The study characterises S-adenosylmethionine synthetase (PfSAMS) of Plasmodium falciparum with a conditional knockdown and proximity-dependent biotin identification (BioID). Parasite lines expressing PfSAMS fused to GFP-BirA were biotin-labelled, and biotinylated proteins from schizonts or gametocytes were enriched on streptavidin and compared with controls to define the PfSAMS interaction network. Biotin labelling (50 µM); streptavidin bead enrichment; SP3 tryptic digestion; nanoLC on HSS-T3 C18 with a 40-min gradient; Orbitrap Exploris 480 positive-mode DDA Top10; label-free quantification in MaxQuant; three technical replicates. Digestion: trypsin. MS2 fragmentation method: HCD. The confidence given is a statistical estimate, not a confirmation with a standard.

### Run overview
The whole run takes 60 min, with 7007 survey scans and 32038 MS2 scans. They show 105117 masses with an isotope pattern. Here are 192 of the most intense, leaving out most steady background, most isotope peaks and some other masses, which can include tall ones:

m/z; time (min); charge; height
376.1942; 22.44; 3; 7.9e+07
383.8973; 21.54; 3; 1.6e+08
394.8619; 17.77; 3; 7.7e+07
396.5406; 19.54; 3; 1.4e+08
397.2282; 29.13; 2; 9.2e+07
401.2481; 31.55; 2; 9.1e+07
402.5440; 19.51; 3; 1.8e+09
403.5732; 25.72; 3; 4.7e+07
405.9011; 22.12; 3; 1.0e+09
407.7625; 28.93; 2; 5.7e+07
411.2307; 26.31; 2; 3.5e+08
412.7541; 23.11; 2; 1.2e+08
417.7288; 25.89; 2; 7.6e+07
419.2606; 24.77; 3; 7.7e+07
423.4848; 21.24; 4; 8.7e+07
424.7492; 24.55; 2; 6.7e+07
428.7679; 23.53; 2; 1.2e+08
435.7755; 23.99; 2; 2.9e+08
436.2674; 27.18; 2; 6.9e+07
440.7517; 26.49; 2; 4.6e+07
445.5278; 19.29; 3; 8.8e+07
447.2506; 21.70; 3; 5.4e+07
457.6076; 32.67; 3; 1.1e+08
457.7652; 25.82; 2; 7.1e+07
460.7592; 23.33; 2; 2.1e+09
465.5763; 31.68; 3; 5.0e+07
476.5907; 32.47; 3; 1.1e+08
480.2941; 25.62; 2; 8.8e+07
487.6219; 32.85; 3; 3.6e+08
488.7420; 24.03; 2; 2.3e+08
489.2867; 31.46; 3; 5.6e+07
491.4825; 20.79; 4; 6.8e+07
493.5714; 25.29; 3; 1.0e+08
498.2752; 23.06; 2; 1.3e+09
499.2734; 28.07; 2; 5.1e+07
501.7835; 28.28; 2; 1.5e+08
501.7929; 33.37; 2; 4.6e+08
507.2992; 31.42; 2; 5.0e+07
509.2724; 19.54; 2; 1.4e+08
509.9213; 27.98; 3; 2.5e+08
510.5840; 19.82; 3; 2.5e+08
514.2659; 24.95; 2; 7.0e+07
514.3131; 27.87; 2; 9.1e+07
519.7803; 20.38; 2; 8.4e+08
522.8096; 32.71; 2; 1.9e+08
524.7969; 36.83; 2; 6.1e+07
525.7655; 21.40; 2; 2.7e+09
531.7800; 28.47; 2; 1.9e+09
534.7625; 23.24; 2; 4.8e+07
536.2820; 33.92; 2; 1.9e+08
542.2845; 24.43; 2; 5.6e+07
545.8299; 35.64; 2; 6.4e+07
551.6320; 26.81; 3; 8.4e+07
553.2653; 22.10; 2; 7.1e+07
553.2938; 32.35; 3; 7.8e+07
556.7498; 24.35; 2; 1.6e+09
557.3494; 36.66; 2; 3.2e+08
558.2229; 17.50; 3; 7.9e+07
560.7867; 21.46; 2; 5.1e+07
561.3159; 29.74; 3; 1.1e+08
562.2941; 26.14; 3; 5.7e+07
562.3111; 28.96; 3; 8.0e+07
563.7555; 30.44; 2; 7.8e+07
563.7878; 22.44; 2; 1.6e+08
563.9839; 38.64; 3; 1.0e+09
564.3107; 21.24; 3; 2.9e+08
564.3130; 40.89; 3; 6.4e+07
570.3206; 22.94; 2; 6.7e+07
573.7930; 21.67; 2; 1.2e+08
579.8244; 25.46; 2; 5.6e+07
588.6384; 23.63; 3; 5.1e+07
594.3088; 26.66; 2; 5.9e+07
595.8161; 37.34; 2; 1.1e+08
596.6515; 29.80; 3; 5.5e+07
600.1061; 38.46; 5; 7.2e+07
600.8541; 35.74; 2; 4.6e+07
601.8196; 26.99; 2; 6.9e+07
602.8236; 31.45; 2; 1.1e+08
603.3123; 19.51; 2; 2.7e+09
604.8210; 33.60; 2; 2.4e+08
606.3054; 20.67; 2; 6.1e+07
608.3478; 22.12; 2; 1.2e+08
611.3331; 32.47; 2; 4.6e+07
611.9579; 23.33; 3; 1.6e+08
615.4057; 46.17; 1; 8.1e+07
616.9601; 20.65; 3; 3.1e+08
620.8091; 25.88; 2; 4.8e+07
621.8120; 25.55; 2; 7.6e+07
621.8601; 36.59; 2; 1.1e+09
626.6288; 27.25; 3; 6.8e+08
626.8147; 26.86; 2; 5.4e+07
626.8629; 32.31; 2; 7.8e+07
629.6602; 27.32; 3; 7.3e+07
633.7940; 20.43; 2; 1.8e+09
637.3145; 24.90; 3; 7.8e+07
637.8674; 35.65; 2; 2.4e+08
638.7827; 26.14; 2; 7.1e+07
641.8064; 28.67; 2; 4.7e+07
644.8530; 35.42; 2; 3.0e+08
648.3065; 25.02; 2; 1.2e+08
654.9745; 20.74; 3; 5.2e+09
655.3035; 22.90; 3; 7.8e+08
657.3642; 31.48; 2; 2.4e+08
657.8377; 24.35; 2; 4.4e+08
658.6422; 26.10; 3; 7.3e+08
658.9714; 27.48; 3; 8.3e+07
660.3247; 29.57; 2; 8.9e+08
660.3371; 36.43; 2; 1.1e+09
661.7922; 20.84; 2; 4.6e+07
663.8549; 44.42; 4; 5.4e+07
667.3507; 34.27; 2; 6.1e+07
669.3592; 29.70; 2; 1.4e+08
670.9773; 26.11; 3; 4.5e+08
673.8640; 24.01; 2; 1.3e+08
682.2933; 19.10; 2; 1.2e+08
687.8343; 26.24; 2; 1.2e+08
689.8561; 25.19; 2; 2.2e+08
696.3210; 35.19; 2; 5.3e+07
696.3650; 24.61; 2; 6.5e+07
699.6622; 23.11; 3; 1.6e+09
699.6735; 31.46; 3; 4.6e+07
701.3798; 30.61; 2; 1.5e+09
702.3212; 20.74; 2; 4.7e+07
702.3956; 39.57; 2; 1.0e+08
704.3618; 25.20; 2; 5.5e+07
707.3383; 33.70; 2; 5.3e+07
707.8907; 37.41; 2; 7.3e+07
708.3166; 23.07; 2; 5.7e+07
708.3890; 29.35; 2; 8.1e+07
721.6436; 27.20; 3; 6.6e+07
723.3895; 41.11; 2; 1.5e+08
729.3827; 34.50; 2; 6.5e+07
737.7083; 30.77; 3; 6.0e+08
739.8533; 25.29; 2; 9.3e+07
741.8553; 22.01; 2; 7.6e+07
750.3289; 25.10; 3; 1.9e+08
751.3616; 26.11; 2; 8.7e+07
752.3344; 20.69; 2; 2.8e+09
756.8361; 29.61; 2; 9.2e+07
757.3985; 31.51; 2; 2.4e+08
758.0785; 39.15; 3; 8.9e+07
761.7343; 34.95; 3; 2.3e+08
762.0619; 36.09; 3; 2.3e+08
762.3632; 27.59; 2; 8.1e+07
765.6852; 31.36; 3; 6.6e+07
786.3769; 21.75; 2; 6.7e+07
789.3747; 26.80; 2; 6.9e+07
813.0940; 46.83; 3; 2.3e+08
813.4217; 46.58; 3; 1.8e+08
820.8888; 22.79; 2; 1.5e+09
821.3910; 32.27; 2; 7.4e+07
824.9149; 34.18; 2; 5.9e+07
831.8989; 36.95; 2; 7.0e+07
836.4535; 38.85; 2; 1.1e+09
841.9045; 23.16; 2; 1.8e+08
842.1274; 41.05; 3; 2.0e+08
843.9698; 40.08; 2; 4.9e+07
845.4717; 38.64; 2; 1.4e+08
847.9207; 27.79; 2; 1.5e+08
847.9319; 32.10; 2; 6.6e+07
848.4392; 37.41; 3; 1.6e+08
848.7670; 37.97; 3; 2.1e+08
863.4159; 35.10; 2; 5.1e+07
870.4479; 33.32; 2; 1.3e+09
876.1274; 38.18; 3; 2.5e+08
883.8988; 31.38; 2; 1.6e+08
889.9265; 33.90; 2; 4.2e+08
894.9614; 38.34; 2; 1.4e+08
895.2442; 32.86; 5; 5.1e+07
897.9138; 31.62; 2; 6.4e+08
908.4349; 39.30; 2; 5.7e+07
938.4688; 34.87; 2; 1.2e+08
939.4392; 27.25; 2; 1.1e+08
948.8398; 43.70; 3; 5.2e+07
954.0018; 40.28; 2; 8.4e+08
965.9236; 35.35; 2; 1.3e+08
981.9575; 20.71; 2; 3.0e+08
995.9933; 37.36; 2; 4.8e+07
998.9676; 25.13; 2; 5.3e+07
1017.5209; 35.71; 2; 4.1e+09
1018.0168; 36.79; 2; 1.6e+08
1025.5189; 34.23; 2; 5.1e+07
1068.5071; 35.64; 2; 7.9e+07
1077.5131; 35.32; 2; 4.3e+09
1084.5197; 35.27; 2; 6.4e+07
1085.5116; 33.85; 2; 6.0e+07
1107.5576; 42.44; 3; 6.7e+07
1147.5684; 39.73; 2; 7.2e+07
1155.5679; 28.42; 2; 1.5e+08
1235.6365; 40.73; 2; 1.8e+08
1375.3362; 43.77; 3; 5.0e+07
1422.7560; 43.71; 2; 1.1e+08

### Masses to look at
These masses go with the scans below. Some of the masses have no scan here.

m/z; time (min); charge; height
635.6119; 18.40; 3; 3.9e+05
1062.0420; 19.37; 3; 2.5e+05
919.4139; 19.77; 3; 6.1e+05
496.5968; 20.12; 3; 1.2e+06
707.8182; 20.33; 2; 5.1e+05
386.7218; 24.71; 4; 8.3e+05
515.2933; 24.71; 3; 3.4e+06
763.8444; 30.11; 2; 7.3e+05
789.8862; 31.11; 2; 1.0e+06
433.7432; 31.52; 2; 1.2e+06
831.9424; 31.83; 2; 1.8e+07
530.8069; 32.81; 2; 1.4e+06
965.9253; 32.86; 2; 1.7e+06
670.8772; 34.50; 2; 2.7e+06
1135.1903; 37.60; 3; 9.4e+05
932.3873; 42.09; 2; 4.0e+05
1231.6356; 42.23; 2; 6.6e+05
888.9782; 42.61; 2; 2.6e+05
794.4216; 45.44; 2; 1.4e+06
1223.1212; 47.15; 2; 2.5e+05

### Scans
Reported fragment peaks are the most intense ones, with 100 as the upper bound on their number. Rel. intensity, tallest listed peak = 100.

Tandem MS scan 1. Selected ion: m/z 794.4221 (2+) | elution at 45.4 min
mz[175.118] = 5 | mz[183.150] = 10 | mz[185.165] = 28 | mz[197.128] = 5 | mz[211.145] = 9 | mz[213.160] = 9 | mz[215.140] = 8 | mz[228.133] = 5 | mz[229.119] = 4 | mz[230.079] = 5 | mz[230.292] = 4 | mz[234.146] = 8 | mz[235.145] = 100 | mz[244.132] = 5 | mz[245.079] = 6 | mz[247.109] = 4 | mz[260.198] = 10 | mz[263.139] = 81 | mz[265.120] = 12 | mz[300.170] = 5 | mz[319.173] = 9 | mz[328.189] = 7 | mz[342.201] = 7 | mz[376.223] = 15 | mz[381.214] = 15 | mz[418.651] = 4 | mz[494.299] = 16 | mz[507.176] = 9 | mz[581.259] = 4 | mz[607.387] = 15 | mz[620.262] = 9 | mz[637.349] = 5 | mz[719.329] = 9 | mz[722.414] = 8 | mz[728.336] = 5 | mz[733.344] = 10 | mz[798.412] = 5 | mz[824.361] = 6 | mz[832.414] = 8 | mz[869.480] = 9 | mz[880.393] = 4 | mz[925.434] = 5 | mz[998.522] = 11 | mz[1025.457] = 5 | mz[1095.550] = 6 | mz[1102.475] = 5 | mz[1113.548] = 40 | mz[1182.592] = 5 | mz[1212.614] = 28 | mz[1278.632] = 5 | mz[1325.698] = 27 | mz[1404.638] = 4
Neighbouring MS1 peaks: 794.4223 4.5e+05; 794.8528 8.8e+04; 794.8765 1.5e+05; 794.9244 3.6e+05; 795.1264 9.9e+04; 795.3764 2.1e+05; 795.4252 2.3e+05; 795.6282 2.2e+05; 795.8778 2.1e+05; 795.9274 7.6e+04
Possible sequences:
#1 YVIVDEFDLLFSK, probability 0.99
Fragment matches:
  235.15 a2
  263.14 b2
  1113.55 y9
  185.17 VI-CO internal
  1212.61 y10
  1325.70 y11
  494.30 y4
  376.22 b3
  381.21 y3
  607.39 y5
  998.52 y8
  213.16 VI internal
  869.48 y7
  507.18 DEFD internal
  234.15 y2
  722.41 y6
  342.20 DLL internal
  328.19 IVD internal
  245.08 DE internal
  1095.55 y9-H2O
  229.12 DL internal

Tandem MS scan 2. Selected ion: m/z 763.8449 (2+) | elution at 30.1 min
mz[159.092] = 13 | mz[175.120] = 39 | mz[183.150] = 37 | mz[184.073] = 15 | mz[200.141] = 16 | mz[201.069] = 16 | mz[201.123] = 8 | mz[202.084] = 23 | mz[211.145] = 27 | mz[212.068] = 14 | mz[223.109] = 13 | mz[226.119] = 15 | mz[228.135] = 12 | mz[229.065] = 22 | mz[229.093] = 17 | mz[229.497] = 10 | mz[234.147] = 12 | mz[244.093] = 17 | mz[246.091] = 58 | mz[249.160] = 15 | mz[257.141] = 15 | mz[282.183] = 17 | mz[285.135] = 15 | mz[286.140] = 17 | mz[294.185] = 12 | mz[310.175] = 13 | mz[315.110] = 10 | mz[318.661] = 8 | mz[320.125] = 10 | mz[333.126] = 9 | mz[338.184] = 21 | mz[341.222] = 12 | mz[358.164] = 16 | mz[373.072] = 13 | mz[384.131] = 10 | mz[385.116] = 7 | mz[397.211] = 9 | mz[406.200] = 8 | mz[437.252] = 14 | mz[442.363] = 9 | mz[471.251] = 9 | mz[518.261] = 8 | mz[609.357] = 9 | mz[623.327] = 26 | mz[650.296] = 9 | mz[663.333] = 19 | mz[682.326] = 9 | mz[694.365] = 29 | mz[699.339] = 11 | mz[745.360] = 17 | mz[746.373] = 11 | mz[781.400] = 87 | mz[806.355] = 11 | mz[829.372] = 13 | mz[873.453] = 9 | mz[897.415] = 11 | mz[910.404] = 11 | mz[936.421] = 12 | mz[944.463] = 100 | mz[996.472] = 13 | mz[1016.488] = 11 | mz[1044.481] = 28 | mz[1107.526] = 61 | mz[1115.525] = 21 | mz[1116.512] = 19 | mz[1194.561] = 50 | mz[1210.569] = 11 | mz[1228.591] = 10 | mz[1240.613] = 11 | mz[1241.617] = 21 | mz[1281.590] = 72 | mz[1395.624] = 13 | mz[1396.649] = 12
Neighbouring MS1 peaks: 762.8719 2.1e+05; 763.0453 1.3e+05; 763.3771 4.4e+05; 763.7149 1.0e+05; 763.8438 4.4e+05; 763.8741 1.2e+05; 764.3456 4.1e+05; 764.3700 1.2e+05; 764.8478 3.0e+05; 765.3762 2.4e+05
Possible sequences:
#1 MNSSYYSAWVYR, probability 0.99
Fragment matches:
  944.46 y7
  781.40 y6
  1281.59 y10
  1107.53 y8
  246.09 b2
  1194.56 y9
  175.12 y1
  694.37 y5
  623.33 y4
  202.08 NS internal
  229.07 b2-NH3
  338.18 y2
  184.07 NS-H2O internal
  437.25 y3
  1395.62 y11
  159.09 imm W
  315.11 b3-H2O
  333.13 b3

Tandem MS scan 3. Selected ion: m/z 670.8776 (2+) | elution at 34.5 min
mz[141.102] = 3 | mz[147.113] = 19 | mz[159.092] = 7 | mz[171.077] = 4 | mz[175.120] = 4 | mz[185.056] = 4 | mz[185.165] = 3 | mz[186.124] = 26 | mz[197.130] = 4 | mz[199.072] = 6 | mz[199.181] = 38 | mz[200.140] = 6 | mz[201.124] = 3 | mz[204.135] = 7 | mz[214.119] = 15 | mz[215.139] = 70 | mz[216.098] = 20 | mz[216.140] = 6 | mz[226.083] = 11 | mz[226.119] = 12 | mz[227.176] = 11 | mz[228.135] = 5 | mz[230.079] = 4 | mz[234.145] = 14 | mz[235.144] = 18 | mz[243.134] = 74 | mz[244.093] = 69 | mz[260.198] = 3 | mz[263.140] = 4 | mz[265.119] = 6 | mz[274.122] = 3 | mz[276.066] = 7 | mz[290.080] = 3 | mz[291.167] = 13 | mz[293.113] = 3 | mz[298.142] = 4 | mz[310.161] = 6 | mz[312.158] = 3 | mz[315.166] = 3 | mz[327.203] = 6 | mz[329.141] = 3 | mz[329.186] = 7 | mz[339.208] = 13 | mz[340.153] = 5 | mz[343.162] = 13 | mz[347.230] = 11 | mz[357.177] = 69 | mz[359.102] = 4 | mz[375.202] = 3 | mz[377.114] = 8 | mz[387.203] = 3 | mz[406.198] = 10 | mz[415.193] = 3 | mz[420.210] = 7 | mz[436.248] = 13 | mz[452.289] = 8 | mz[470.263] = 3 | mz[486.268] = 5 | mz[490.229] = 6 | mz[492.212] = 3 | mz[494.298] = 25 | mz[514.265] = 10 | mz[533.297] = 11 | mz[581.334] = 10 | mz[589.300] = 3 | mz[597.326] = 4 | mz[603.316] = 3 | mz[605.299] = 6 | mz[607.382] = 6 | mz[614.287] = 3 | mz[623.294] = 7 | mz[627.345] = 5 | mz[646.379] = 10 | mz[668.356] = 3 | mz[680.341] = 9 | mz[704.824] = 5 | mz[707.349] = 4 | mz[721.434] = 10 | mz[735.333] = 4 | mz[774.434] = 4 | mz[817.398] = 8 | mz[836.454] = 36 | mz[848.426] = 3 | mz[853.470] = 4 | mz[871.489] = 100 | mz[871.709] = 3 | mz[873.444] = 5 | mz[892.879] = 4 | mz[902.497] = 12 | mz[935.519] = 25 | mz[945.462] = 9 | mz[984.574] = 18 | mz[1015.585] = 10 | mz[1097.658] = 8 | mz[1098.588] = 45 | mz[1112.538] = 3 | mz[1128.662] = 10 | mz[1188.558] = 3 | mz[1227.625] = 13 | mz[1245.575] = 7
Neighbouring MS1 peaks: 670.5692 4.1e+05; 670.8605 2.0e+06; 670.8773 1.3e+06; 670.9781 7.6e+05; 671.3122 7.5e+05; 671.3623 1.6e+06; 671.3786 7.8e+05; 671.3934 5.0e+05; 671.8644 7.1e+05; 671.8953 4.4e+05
Possible sequences:
#1 NELLPQILESGK, probability 0.99
Fragment matches:
  871.49 y8
  357.18 b3
  244.09 b2
  186.12 y2-H2O
  216.10 a2
  147.11 y1
  984.57 y9
  291.17 y3
  436.25 y8++
  533.30 y5
  226.08 b2-H2O
  581.33 PQILE internal
  646.38 y6
  1097.66 y10
  452.29 LLPQ internal
  329.19 a3
  420.21 y4
  204.14 y2
  340.15 b3-NH3
  774.43 y7
  470.26 b4
Probably mixed in: IIC[+57.0215]DTYGGWGAHGGGAFSGK (3+), giving b2 227.18, b3 387.20, y8 680.34, y9 817.40, y11 945.46, y13 1188.56, y14 1245.58

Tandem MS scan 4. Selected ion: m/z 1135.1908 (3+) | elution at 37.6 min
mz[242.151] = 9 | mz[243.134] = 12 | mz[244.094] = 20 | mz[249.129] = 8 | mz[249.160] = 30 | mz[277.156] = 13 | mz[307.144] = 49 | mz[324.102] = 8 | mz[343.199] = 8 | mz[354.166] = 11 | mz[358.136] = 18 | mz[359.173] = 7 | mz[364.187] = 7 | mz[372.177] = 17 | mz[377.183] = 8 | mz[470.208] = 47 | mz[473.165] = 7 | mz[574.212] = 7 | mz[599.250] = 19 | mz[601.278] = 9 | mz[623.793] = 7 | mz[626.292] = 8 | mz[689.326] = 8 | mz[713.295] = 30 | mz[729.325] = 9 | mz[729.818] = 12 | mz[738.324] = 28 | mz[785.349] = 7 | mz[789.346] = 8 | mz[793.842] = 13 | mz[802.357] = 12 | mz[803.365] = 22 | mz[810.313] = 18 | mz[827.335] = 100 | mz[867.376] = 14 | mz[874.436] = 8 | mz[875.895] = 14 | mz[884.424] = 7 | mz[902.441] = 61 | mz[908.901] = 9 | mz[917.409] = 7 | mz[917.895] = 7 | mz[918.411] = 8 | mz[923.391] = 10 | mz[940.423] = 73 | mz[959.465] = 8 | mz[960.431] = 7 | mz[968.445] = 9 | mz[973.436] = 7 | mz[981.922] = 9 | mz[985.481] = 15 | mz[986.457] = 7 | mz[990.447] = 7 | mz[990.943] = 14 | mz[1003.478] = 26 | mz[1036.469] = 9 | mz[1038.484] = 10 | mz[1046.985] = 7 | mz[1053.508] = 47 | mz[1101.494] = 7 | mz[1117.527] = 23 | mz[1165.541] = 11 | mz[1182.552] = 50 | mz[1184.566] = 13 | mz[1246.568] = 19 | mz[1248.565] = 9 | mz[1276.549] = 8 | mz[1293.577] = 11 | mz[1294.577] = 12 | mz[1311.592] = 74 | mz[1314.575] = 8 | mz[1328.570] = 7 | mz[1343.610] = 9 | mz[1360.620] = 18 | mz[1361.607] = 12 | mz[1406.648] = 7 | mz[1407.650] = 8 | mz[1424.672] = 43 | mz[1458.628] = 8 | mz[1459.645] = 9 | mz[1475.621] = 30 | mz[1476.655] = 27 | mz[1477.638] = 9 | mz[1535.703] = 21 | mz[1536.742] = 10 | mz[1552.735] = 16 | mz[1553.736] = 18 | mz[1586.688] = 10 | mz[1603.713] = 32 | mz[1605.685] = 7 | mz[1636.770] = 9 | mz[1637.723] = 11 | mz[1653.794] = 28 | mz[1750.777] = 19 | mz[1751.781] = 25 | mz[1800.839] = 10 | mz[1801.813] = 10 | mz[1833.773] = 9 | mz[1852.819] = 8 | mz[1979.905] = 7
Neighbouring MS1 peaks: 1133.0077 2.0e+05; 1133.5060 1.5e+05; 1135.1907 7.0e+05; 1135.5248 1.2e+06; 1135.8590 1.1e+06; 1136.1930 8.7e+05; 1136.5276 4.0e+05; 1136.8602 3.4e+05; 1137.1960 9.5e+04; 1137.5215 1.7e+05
Possible sequences:
#1 IYSTSHNVTNENDQFTQLEELLNNEYC[+57.0215]K, probability 0.99
Fragment matches:
  827.34 y6
  1311.59 y10
  940.42 y7
  902.44 b8
  1182.55 y9
  307.14 y2
  470.21 y3
  1053.51 y8
  1424.67 y11
  1603.71 b14
  713.30 y5
  249.16 a2
  738.32 b13++
  1653.79 y13
  1003.48 b9
  1751.78 b15 isotope
  1117.53 b10
  803.37 b7
  1535.70 y12-NH3
  244.09 NE internal
  599.25 y4
  1750.78 b15
  1246.57 b11
  358.14 NEN internal
  1360.62 b12
  810.31 y6-NH3
  1553.74 y12 isotope
  372.18 LEE internal
  1552.74 y12
  985.48 b9-H2O
  990.94 b17++ isotope
  875.90 b15++
  867.38 b15-NH3++
  277.16 b2
  793.84 b14-NH3++
  1294.58 y10-NH3
  243.13 LE internal
  729.82 b13-NH3++
  802.36 b14++
  354.17 LEE-H2O internal
  1293.58 y10-H2O
  923.39 y7-NH3
  1586.69 b14-NH3
  1800.84 y14
  1038.48 b18-NH3++
  1636.77 y13-NH3
  242.15 QL internal
  1343.61 b12-NH3
  981.92 b17-NH3++
  1036.47 y8-NH3
  729.33 b13-H2O++
  1407.65 y11-NH3
  377.18 QFT internal
  1458.63 b13-NH3
  343.20 TQL internal
  689.33 b6
  324.10 YC[+57.0215] internal
  623.79 b11++
  990.45 b17++
  986.46 b9-NH3
  884.42 b8-H2O
  917.90 b16-NH3++
  473.17 NEND internal
  1046.99 b18++
  1406.65 y11-H2O
  1979.91 b17
  364.19 b3
  917.41 b16-H2O++
  785.35 b7-H2O
  359.17 QFT-H2O internal

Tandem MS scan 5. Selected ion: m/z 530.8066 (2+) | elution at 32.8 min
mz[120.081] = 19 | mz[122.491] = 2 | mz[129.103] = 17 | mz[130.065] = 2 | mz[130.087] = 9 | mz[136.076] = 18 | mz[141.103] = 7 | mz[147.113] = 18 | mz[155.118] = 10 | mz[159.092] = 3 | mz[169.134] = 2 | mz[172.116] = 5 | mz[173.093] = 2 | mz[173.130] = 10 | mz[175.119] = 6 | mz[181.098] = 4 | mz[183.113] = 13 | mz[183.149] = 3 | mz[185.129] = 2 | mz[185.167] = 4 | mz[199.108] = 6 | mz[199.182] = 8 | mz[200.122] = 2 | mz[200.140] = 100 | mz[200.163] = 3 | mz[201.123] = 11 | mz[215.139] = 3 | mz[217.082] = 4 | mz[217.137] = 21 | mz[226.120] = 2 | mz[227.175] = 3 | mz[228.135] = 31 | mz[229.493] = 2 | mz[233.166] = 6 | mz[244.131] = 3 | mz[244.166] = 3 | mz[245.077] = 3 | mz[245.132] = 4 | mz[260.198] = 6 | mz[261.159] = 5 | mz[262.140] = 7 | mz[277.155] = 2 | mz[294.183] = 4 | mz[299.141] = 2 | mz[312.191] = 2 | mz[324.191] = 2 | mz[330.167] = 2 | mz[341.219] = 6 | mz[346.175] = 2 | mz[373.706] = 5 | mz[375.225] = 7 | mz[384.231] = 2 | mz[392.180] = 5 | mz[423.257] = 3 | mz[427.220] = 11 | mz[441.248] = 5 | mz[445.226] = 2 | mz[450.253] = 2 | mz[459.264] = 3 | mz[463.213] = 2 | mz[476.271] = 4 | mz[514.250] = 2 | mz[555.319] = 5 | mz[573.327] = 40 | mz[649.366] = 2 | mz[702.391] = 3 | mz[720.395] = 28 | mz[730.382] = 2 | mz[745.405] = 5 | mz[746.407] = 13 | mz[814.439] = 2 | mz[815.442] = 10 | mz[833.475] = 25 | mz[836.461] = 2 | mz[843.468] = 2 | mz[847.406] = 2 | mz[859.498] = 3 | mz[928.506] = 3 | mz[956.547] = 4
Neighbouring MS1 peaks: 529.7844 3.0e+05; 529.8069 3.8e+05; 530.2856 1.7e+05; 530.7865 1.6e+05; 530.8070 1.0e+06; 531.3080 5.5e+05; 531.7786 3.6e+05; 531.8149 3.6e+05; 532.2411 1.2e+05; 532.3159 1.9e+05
Possible sequences:
#1 NIIFPTIDK, probability 0.99
Fragment matches:
  200.14 a2
  573.33 y5
  228.14 b2
  720.40 y6
  833.48 y7
  120.08 imm F
  147.11 y1
  129.10 y1-H2O
  427.22 PTID internal
  130.09 y1-NH3
  199.18 II-CO internal
  262.14 y2
  375.23 y3
  199.11 PT internal
  341.22 b3
  233.17 IF-CO internal
  261.16 IF internal
  555.32 y5-H2O
  476.27 y4
  181.10 PT-H2O internal
  294.18 PTI-H2O internal
  215.14 TI internal
  227.18 II internal
  459.26 IFPT internal
  244.13 y2-H2O
  346.18 FPT internal
  312.19 PTI internal
  330.17 TID internal
  324.19 b3-NH3

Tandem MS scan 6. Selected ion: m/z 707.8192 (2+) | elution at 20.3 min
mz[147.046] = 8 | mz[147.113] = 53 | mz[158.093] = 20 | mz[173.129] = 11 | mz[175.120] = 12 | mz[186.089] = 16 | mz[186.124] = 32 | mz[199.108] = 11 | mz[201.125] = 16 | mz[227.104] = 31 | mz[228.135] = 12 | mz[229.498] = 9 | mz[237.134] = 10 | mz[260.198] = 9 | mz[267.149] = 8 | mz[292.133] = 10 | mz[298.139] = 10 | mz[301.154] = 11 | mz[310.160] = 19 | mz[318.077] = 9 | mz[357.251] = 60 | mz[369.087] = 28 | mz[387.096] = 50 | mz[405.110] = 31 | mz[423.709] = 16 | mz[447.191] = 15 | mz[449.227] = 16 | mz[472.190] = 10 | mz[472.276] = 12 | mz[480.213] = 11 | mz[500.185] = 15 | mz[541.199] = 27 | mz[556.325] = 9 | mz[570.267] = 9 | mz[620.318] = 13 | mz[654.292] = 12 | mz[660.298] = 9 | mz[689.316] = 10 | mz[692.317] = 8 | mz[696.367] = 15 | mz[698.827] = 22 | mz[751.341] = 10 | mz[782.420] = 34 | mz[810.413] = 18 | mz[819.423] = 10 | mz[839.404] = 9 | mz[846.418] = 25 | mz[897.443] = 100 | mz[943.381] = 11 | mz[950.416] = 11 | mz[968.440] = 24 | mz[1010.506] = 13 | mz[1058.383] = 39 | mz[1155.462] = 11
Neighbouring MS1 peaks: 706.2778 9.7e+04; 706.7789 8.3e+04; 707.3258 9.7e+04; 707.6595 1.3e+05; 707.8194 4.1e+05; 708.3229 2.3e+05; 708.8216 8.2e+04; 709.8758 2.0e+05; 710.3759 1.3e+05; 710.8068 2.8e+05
Possible sequences:
#1 C[+39.9949]SSSISNSHDPIK, probability 0.70
Fragment matches:
  897.44 y8
  357.25 y3
  147.11 y1
  387.10 b4-H2O
  1058.38 b10
  405.11 b4
  810.41 y7
  449.23 y8++
  201.13 SI internal
  696.37 y6
  500.19 b5-H2O
  472.28 y4
  173.13 SI-CO internal
  472.19 b9++
  318.08 b3
  260.20 y2

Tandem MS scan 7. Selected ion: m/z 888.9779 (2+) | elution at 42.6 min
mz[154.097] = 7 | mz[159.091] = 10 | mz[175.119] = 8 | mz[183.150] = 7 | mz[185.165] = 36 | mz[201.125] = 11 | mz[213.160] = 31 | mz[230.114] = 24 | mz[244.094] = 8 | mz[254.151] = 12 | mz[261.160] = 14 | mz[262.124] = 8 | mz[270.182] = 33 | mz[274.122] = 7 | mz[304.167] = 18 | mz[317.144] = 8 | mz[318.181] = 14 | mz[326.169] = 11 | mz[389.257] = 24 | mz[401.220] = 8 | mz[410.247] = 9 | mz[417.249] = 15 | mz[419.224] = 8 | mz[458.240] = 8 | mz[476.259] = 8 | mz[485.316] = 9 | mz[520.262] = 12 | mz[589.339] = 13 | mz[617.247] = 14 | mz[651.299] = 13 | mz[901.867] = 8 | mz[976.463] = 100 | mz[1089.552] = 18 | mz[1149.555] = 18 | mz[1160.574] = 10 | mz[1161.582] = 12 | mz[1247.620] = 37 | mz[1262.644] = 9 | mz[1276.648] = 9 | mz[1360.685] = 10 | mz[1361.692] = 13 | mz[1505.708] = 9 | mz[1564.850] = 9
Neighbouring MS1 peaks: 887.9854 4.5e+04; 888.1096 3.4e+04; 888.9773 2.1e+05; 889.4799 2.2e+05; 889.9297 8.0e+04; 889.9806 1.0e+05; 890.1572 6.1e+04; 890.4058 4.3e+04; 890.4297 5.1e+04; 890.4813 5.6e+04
Possible sequences:
#1 LVGFISAIPIDMC[+57.0215]VNK, probability 0.99
Fragment matches:
  976.46 y8
  1247.62 y11
  185.17 a2
  270.18 b3
  213.16 b2
  389.26 a4
  304.17 VGF internal
  1089.55 y9
  417.25 b4
  261.16 y2
  318.18 GFI internal
  617.25 PIDMC[+57.0215] internal
  651.30 y5
  1361.69 y12 isotope
  520.26 y4
  1161.58 y10 isotope
  201.13 IS internal
  1360.69 y12
  1160.57 y10

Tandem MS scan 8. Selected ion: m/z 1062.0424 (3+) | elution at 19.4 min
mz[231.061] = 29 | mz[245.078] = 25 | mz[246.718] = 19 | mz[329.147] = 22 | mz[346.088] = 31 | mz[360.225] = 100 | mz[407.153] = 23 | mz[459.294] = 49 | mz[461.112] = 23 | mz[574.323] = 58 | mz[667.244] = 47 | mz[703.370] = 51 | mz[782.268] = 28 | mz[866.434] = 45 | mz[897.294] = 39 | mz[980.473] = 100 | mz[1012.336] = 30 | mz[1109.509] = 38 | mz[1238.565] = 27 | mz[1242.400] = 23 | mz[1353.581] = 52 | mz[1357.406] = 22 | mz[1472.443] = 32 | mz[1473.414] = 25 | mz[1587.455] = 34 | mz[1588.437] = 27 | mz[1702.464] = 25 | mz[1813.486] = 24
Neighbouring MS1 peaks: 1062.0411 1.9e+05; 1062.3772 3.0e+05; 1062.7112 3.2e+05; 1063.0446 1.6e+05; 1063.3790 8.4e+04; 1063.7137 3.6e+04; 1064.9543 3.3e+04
Possible sequences:
#1 NNAHDDDDDDDDDDDEDEENYEDVNVK, probability 0.99
Fragment matches:
  980.47 y8
  360.23 y3
  574.32 y5
  1353.58 y11
  703.37 y6
  459.29 y4
  667.24 b6
  866.43 y7
  897.29 b8
  1109.51 y9
  1587.46 b14
  1472.44 b13
  346.09 DDD internal
  1012.34 b9
  231.06 DD internal
  782.27 b7
  1238.57 y10
  245.08 DE internal
  1702.46 b15
  1813.49 b16-H2O
  1242.40 b11
  1357.41 b12
  329.15 DVN internal

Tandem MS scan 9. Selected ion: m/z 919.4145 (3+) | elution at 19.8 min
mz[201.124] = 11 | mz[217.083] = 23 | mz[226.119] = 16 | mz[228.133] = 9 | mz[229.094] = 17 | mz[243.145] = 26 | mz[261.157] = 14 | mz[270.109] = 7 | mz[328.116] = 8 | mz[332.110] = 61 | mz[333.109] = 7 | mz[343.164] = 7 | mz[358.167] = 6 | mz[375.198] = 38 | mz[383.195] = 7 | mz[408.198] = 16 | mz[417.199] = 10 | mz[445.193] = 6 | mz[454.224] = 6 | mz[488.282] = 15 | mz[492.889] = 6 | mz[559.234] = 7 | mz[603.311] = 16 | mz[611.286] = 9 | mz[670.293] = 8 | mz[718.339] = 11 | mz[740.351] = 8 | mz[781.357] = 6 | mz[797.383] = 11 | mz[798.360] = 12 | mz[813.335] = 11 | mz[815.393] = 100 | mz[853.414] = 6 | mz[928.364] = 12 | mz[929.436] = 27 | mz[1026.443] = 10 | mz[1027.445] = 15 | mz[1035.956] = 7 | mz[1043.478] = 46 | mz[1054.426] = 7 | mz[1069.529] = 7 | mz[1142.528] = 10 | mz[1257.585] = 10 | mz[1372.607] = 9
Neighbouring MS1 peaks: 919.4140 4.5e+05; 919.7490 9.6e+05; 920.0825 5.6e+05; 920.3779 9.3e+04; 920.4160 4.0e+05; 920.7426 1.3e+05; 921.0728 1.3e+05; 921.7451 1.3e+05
Possible sequences:
#1 SEDINKPGDINNSDDVNNPDDINNK, probability 0.99
Fragment matches:
  815.39 y7
  332.11 b3
  1043.48 y9
  375.20 y3
  929.44 y8
  243.15 y2-H2O
  217.08 b2
  229.09 NN internal
  603.31 y5
  408.20 y7++
  488.28 y4
  261.16 y2
  798.36 y7-NH3
  718.34 y6
  797.38 y7-H2O
  1142.53 y10
  1257.59 y11
  417.20 a4
  1026.44 y9-NH3
  1372.61 y12
  228.13 IN internal
  328.12 PDD internal
  670.29 b6-NH3
  1069.53 b10
  343.16 DIN internal
  559.23 b5
  383.20 PGDI internal
  270.11 PGD internal
  445.19 b4
  358.17 y3-NH3

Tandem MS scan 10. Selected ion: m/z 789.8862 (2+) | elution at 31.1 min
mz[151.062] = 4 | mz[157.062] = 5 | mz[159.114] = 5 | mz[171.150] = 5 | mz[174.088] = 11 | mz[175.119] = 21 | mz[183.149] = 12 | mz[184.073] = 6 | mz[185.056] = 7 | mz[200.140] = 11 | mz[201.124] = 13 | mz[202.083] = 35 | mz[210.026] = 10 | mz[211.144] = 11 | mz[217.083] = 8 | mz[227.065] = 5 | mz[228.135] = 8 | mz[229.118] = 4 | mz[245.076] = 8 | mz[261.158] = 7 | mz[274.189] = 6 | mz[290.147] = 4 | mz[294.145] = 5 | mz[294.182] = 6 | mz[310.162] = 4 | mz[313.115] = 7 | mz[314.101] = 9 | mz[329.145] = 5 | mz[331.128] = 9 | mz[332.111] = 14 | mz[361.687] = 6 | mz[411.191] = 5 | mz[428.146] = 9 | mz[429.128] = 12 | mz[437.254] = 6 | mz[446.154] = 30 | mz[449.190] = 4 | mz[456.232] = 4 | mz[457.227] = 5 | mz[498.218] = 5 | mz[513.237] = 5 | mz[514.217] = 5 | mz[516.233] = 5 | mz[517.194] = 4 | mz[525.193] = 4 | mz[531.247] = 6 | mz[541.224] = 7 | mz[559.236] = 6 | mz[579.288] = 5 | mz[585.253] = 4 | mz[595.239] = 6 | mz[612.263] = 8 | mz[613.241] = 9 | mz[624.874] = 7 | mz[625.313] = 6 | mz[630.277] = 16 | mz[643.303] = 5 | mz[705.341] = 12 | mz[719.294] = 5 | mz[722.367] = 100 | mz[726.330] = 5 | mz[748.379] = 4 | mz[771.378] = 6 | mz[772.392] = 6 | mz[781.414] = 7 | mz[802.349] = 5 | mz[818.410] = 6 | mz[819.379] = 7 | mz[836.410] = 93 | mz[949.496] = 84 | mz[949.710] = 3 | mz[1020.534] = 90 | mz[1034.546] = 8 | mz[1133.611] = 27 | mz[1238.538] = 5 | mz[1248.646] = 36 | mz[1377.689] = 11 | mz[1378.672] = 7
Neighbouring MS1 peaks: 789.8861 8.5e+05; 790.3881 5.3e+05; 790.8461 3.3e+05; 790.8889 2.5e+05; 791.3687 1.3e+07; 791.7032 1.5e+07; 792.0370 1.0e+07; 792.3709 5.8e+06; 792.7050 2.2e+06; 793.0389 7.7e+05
Possible sequences:
#1 NSEDLAINPGMYVR, probability 0.99
Fragment matches:
  722.37 y6
  836.41 y7
  1020.53 y9
  949.50 y8
  1248.65 y11
  202.08 b2
  446.15 b4
  1133.61 y10
  175.12 y1
  630.28 b6
  332.11 SED internal
  201.12 DL-CO internal
  429.13 b4-NH3
  705.34 y6-NH3
  174.09 a2
  200.14 IN-CO internal
  1377.69 y12
  428.15 b4-H2O
  613.24 b6-NH3
  331.13 b3
  314.10 b3-NH3
  228.14 IN internal
  217.08 SE internal
  612.26 b6-H2O
  245.08 ED internal
  185.06 b2-NH3
  541.22 b5-H2O
  819.38 y7-NH3
  313.12 b3-H2O
  437.25 y3
  625.31 y5
  531.25 a5
  184.07 b2-H2O
  559.24 b5
  274.19 y2
  726.33 b7-NH3
  227.07 ED-H2O internal
  449.19 PGMY internal
  229.12 DL internal

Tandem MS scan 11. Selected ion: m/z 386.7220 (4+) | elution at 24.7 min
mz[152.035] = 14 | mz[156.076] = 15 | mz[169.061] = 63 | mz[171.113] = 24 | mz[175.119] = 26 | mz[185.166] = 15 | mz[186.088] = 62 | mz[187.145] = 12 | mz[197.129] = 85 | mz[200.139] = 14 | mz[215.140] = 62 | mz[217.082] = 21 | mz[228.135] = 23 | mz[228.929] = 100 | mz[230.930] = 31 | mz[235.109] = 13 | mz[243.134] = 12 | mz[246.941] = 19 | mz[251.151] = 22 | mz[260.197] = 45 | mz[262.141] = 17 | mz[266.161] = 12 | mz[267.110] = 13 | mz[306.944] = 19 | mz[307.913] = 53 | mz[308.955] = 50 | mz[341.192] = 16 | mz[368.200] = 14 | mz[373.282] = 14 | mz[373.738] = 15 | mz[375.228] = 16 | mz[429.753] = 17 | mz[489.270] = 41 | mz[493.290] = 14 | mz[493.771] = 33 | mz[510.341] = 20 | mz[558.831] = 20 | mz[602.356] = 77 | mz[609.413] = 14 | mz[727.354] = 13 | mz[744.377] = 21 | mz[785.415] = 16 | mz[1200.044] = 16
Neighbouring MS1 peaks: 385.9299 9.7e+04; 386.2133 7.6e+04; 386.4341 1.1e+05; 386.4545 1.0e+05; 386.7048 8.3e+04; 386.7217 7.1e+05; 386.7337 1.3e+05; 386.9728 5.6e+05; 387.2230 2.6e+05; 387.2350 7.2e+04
Possible sequences:
#1 GQIEIQEHVHLIK, probability 0.99
Fragment matches:
  169.06 b2-NH3
  186.09 b2
  260.20 y2
  493.77 y8-NH3++
  558.83 y9++
  510.34 y4
  373.74 y6++
  373.28 y3
  609.41 y5
  187.15 y3++

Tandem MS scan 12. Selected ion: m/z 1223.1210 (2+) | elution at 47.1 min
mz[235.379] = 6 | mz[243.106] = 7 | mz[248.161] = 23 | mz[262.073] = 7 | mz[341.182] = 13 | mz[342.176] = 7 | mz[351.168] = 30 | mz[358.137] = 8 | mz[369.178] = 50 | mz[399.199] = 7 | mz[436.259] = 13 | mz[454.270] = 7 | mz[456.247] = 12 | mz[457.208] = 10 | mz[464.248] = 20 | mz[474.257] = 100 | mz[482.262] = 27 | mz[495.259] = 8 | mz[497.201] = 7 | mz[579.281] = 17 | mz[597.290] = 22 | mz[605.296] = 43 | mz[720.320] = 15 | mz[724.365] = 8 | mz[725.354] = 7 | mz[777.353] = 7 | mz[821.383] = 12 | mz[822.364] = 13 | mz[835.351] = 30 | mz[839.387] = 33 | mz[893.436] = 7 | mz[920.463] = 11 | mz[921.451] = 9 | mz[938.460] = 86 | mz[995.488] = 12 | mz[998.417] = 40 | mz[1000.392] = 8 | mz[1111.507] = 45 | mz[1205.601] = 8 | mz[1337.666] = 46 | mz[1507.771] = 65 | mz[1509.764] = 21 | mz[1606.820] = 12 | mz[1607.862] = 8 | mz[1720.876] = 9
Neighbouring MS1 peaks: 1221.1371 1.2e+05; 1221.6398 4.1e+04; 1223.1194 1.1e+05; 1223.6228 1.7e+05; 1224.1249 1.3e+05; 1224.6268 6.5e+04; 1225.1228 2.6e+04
Possible sequences:
#1 LN[-17.0265]GTLDQNVGILILYDDMPETK, probability 0.70
Fragment matches:
  474.26 y4
  938.46 b9
  1507.77 y13
  369.18 b4
  1337.67 y11
  1111.51 y9
  605.30 y5
  998.42 y8
  839.39 b8
  835.35 y7
  351.17 b4-H2O
  482.26 b5
  248.16 y2
  597.29 b6
  464.25 b5-H2O
  579.28 b6-H2O
  720.32 y6
  822.36 b8-NH3
  341.18 a4
  821.38 b8-H2O
  456.25 y4-H2O
  995.49 b10
  457.21 DQNV internal
  1720.88 y15
  358.14 DQN internal
  399.20 QNVG internal
  725.35 b7
  454.27 a5
  342.18 QNV internal

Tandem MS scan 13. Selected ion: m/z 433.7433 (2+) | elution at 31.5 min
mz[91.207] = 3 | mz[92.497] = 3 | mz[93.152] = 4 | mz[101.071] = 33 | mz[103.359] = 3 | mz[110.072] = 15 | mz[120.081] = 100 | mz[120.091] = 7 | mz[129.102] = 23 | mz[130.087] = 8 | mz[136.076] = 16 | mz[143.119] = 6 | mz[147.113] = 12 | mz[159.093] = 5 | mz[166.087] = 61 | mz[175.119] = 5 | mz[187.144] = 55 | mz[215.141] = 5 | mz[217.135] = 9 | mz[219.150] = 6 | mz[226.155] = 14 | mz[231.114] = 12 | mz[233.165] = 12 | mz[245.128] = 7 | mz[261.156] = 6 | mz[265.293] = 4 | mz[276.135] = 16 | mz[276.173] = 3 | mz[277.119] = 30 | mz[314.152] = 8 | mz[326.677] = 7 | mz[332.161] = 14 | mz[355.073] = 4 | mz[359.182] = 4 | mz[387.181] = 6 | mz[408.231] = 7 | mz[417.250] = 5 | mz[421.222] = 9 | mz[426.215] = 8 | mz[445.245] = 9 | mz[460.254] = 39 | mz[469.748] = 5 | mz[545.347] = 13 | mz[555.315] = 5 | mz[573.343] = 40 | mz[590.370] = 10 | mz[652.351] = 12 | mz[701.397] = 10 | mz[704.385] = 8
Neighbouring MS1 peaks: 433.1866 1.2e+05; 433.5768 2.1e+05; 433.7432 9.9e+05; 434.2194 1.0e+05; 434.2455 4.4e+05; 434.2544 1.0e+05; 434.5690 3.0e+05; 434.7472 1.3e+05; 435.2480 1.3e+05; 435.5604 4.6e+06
Possible sequences:
#1 KPSFIQF, probability 0.90
Fragment matches:
  120.08 imm F
  166.09 y1
  573.34 b5
  460.25 b4
  101.07 imm Q
  277.12 y2-NH3
  276.14 y2-H2O
  332.16 PSF internal
  226.16 b2
  545.35 a5
  701.40 b6
  445.25 PSFI internal
  314.15 PSF-H2O internal

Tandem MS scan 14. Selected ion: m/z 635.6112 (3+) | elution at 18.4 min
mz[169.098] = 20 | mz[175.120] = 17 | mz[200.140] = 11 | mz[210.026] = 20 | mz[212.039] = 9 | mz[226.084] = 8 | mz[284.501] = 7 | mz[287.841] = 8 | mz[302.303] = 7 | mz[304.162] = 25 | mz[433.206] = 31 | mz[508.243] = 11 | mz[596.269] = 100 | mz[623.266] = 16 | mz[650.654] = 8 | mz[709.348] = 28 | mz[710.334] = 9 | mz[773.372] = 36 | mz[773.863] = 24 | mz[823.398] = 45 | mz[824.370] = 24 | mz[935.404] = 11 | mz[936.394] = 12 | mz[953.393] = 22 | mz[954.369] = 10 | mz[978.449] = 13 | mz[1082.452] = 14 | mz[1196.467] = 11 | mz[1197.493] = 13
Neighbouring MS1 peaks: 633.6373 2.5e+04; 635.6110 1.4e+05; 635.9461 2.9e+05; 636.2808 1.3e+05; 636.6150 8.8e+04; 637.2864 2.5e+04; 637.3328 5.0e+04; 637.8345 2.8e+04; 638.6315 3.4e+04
Possible sequences:
#1 KYTDDSNEENIYEER, probability 0.99
Fragment matches:
  596.27 y4
  823.40 y6
  433.21 y3
  709.35 y5
  304.16 y2
  953.39 b8
  175.12 y1
  623.27 b5
  1196.47 b10
  935.40 y7-NH3
  508.24 b4

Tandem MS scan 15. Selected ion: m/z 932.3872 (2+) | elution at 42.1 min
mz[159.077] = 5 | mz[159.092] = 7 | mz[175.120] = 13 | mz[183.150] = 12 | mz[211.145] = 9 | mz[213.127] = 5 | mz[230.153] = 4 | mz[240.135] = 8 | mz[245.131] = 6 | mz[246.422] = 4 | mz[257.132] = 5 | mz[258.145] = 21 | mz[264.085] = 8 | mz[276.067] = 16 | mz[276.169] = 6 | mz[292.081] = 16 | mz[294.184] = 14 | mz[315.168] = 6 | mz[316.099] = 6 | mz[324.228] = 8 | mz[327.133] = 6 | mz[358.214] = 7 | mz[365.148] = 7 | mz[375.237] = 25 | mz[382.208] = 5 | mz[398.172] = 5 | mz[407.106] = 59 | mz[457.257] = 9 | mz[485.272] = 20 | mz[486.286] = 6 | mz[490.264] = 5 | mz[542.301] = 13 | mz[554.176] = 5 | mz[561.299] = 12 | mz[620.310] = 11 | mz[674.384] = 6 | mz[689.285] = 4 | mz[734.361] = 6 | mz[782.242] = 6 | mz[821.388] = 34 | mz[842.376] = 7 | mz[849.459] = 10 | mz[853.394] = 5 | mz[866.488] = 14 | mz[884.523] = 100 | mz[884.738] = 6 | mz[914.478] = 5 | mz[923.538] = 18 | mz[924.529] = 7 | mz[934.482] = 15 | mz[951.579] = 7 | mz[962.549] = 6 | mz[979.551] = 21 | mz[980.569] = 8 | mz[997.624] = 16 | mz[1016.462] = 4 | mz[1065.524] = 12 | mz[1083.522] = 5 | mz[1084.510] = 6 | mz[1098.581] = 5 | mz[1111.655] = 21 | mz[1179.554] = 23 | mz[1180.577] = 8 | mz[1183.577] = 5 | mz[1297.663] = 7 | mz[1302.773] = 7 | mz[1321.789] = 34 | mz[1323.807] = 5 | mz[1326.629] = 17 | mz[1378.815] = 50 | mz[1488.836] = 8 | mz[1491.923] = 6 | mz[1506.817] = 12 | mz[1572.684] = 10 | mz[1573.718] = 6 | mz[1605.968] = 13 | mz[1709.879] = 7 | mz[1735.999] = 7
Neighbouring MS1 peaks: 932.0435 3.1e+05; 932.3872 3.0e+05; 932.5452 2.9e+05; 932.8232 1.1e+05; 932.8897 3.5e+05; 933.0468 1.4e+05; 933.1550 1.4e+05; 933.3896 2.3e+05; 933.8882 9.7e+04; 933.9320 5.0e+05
Possible sequences:
#1 MC[+57.0215]DMFNMISNYYFK, probability 0.99
Fragment matches:
  407.11 b3
  821.39 y6
  1179.55 y9
  1326.63 y10
  292.08 b2
  934.48 y7
  294.18 y2
  1065.52 y8
  620.31 y4
  1572.68 y12
  457.26 y3
  264.09 a2
  365.15 SNY internal
  734.36 y5
  782.24 b6-NH3
  554.18 C[+57.0215]DMF internal
Probably mixed in: KEGGLGPLNIPLLADVTR (2+), giving y1 175.12, b2 258.15, y2 276.17, b3 315.17, y3 375.24, b5 485.27, y4 490.26, b6 542.30, y6 674.38, y8 884.52, y10 1111.66, y12 1321.79, y13 1378.82

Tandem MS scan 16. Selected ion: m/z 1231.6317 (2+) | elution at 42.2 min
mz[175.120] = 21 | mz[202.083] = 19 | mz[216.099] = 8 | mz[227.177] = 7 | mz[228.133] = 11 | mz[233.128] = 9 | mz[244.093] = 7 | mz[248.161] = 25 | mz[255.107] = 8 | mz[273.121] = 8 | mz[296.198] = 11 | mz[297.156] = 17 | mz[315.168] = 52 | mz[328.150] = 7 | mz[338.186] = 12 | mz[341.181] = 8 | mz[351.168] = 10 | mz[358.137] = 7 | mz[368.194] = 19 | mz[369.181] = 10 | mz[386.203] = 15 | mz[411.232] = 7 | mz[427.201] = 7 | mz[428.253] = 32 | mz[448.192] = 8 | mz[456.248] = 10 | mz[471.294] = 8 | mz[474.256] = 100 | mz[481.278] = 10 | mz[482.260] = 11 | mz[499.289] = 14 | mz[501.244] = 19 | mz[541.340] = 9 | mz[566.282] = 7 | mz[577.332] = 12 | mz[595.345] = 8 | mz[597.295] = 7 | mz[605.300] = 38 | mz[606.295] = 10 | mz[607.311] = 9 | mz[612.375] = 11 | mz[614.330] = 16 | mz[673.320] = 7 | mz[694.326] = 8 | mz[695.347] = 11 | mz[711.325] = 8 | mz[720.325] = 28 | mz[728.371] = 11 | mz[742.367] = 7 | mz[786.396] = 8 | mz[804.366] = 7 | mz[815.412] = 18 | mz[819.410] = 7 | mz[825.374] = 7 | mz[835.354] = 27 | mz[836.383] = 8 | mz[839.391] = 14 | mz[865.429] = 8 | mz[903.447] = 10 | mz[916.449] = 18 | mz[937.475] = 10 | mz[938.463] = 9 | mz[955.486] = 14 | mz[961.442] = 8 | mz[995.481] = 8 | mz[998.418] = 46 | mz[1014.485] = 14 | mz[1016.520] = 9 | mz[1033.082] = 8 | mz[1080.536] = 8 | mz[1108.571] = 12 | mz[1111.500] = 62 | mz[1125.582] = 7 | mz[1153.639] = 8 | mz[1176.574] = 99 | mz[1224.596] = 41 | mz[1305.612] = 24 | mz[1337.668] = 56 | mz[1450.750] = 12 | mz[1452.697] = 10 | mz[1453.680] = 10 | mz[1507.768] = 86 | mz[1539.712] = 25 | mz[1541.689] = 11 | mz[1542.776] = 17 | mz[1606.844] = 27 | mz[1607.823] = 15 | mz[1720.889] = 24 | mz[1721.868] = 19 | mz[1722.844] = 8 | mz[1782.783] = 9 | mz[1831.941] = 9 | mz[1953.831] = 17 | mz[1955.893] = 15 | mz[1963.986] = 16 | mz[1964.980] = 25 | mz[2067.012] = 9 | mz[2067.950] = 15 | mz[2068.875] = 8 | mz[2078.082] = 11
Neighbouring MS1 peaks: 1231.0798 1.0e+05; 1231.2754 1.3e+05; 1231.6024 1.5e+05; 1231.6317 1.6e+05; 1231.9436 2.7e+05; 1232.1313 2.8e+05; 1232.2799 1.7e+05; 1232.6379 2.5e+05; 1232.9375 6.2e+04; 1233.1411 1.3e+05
Possible sequences:
#1 LNGTLDQNVGILILYDDMPETK, probability 0.99
Fragment matches:
  474.26 y4
  1507.77 y13
  1111.50 y9
  1337.67 y11
  998.42 y8
  1224.60 y10
  605.30 y5
  720.33 y6
  835.35 y7
  1606.84 y14
  1964.98 y17 isotope
  248.16 y2
  1720.89 y15
  368.19 b4-H2O
  1963.99 y17
  386.20 b4
  955.49 b9
  499.29 b5
  839.39 b8-NH3
  1108.57 b11-NH3
  1450.75 y12
  482.26 b5-NH3
  228.13 b2
  937.48 b9-H2O
  481.28 b5-H2O
  456.25 y4-H2O
  369.18 b4-NH3
  1831.94 y16-NH3
  938.46 b9-NH3
  995.48 b10-NH3
  255.11 NGT-H2O internal
  1080.54 y19-H2O++
  273.12 NGT internal
  216.10 DQ-CO internal
  471.29 a5
  358.14 DQN internal
  1125.58 b11
  742.37 b7
  244.09 DQ internal
  227.18 IL internal
  328.15 PET internal
  597.30 b6-NH3

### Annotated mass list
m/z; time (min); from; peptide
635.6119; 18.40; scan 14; KYTDDSNEENIYEER
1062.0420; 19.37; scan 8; NNAHDDDDDDDDDDDEDEENYEDVNVK
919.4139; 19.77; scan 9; SEDINKPGDINNSDDVNNPDDINNK
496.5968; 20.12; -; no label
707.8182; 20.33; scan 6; C[+39.9949]SSSISNSHDPIK (uncertain)
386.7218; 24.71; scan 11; GQIEIQEHVHLIK
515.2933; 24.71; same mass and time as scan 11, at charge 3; GQIEIQEHVHLIK
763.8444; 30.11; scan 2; MNSSYYSAWVYR
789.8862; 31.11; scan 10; NSEDLAINPGMYVR
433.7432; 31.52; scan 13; KPSFIQF
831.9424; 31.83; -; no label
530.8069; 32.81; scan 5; NIIFPTIDK
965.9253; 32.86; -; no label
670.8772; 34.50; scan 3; NELLPQILESGK
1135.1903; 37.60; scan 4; IYSTSHNVTNENDQFTQLEELLNNEYC[+57.0215]K
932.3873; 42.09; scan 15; MC[+57.0215]DMFNMISNYYFK
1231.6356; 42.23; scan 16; LNGTLDQNVGILILYDDMPETK
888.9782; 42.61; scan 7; LVGFISAIPIDMC[+57.0215]VNK
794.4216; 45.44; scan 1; YVIVDEFDLLFSK
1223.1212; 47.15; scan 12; LN[-17.0265]GTLDQNVGILILYDDMPETK (uncertain)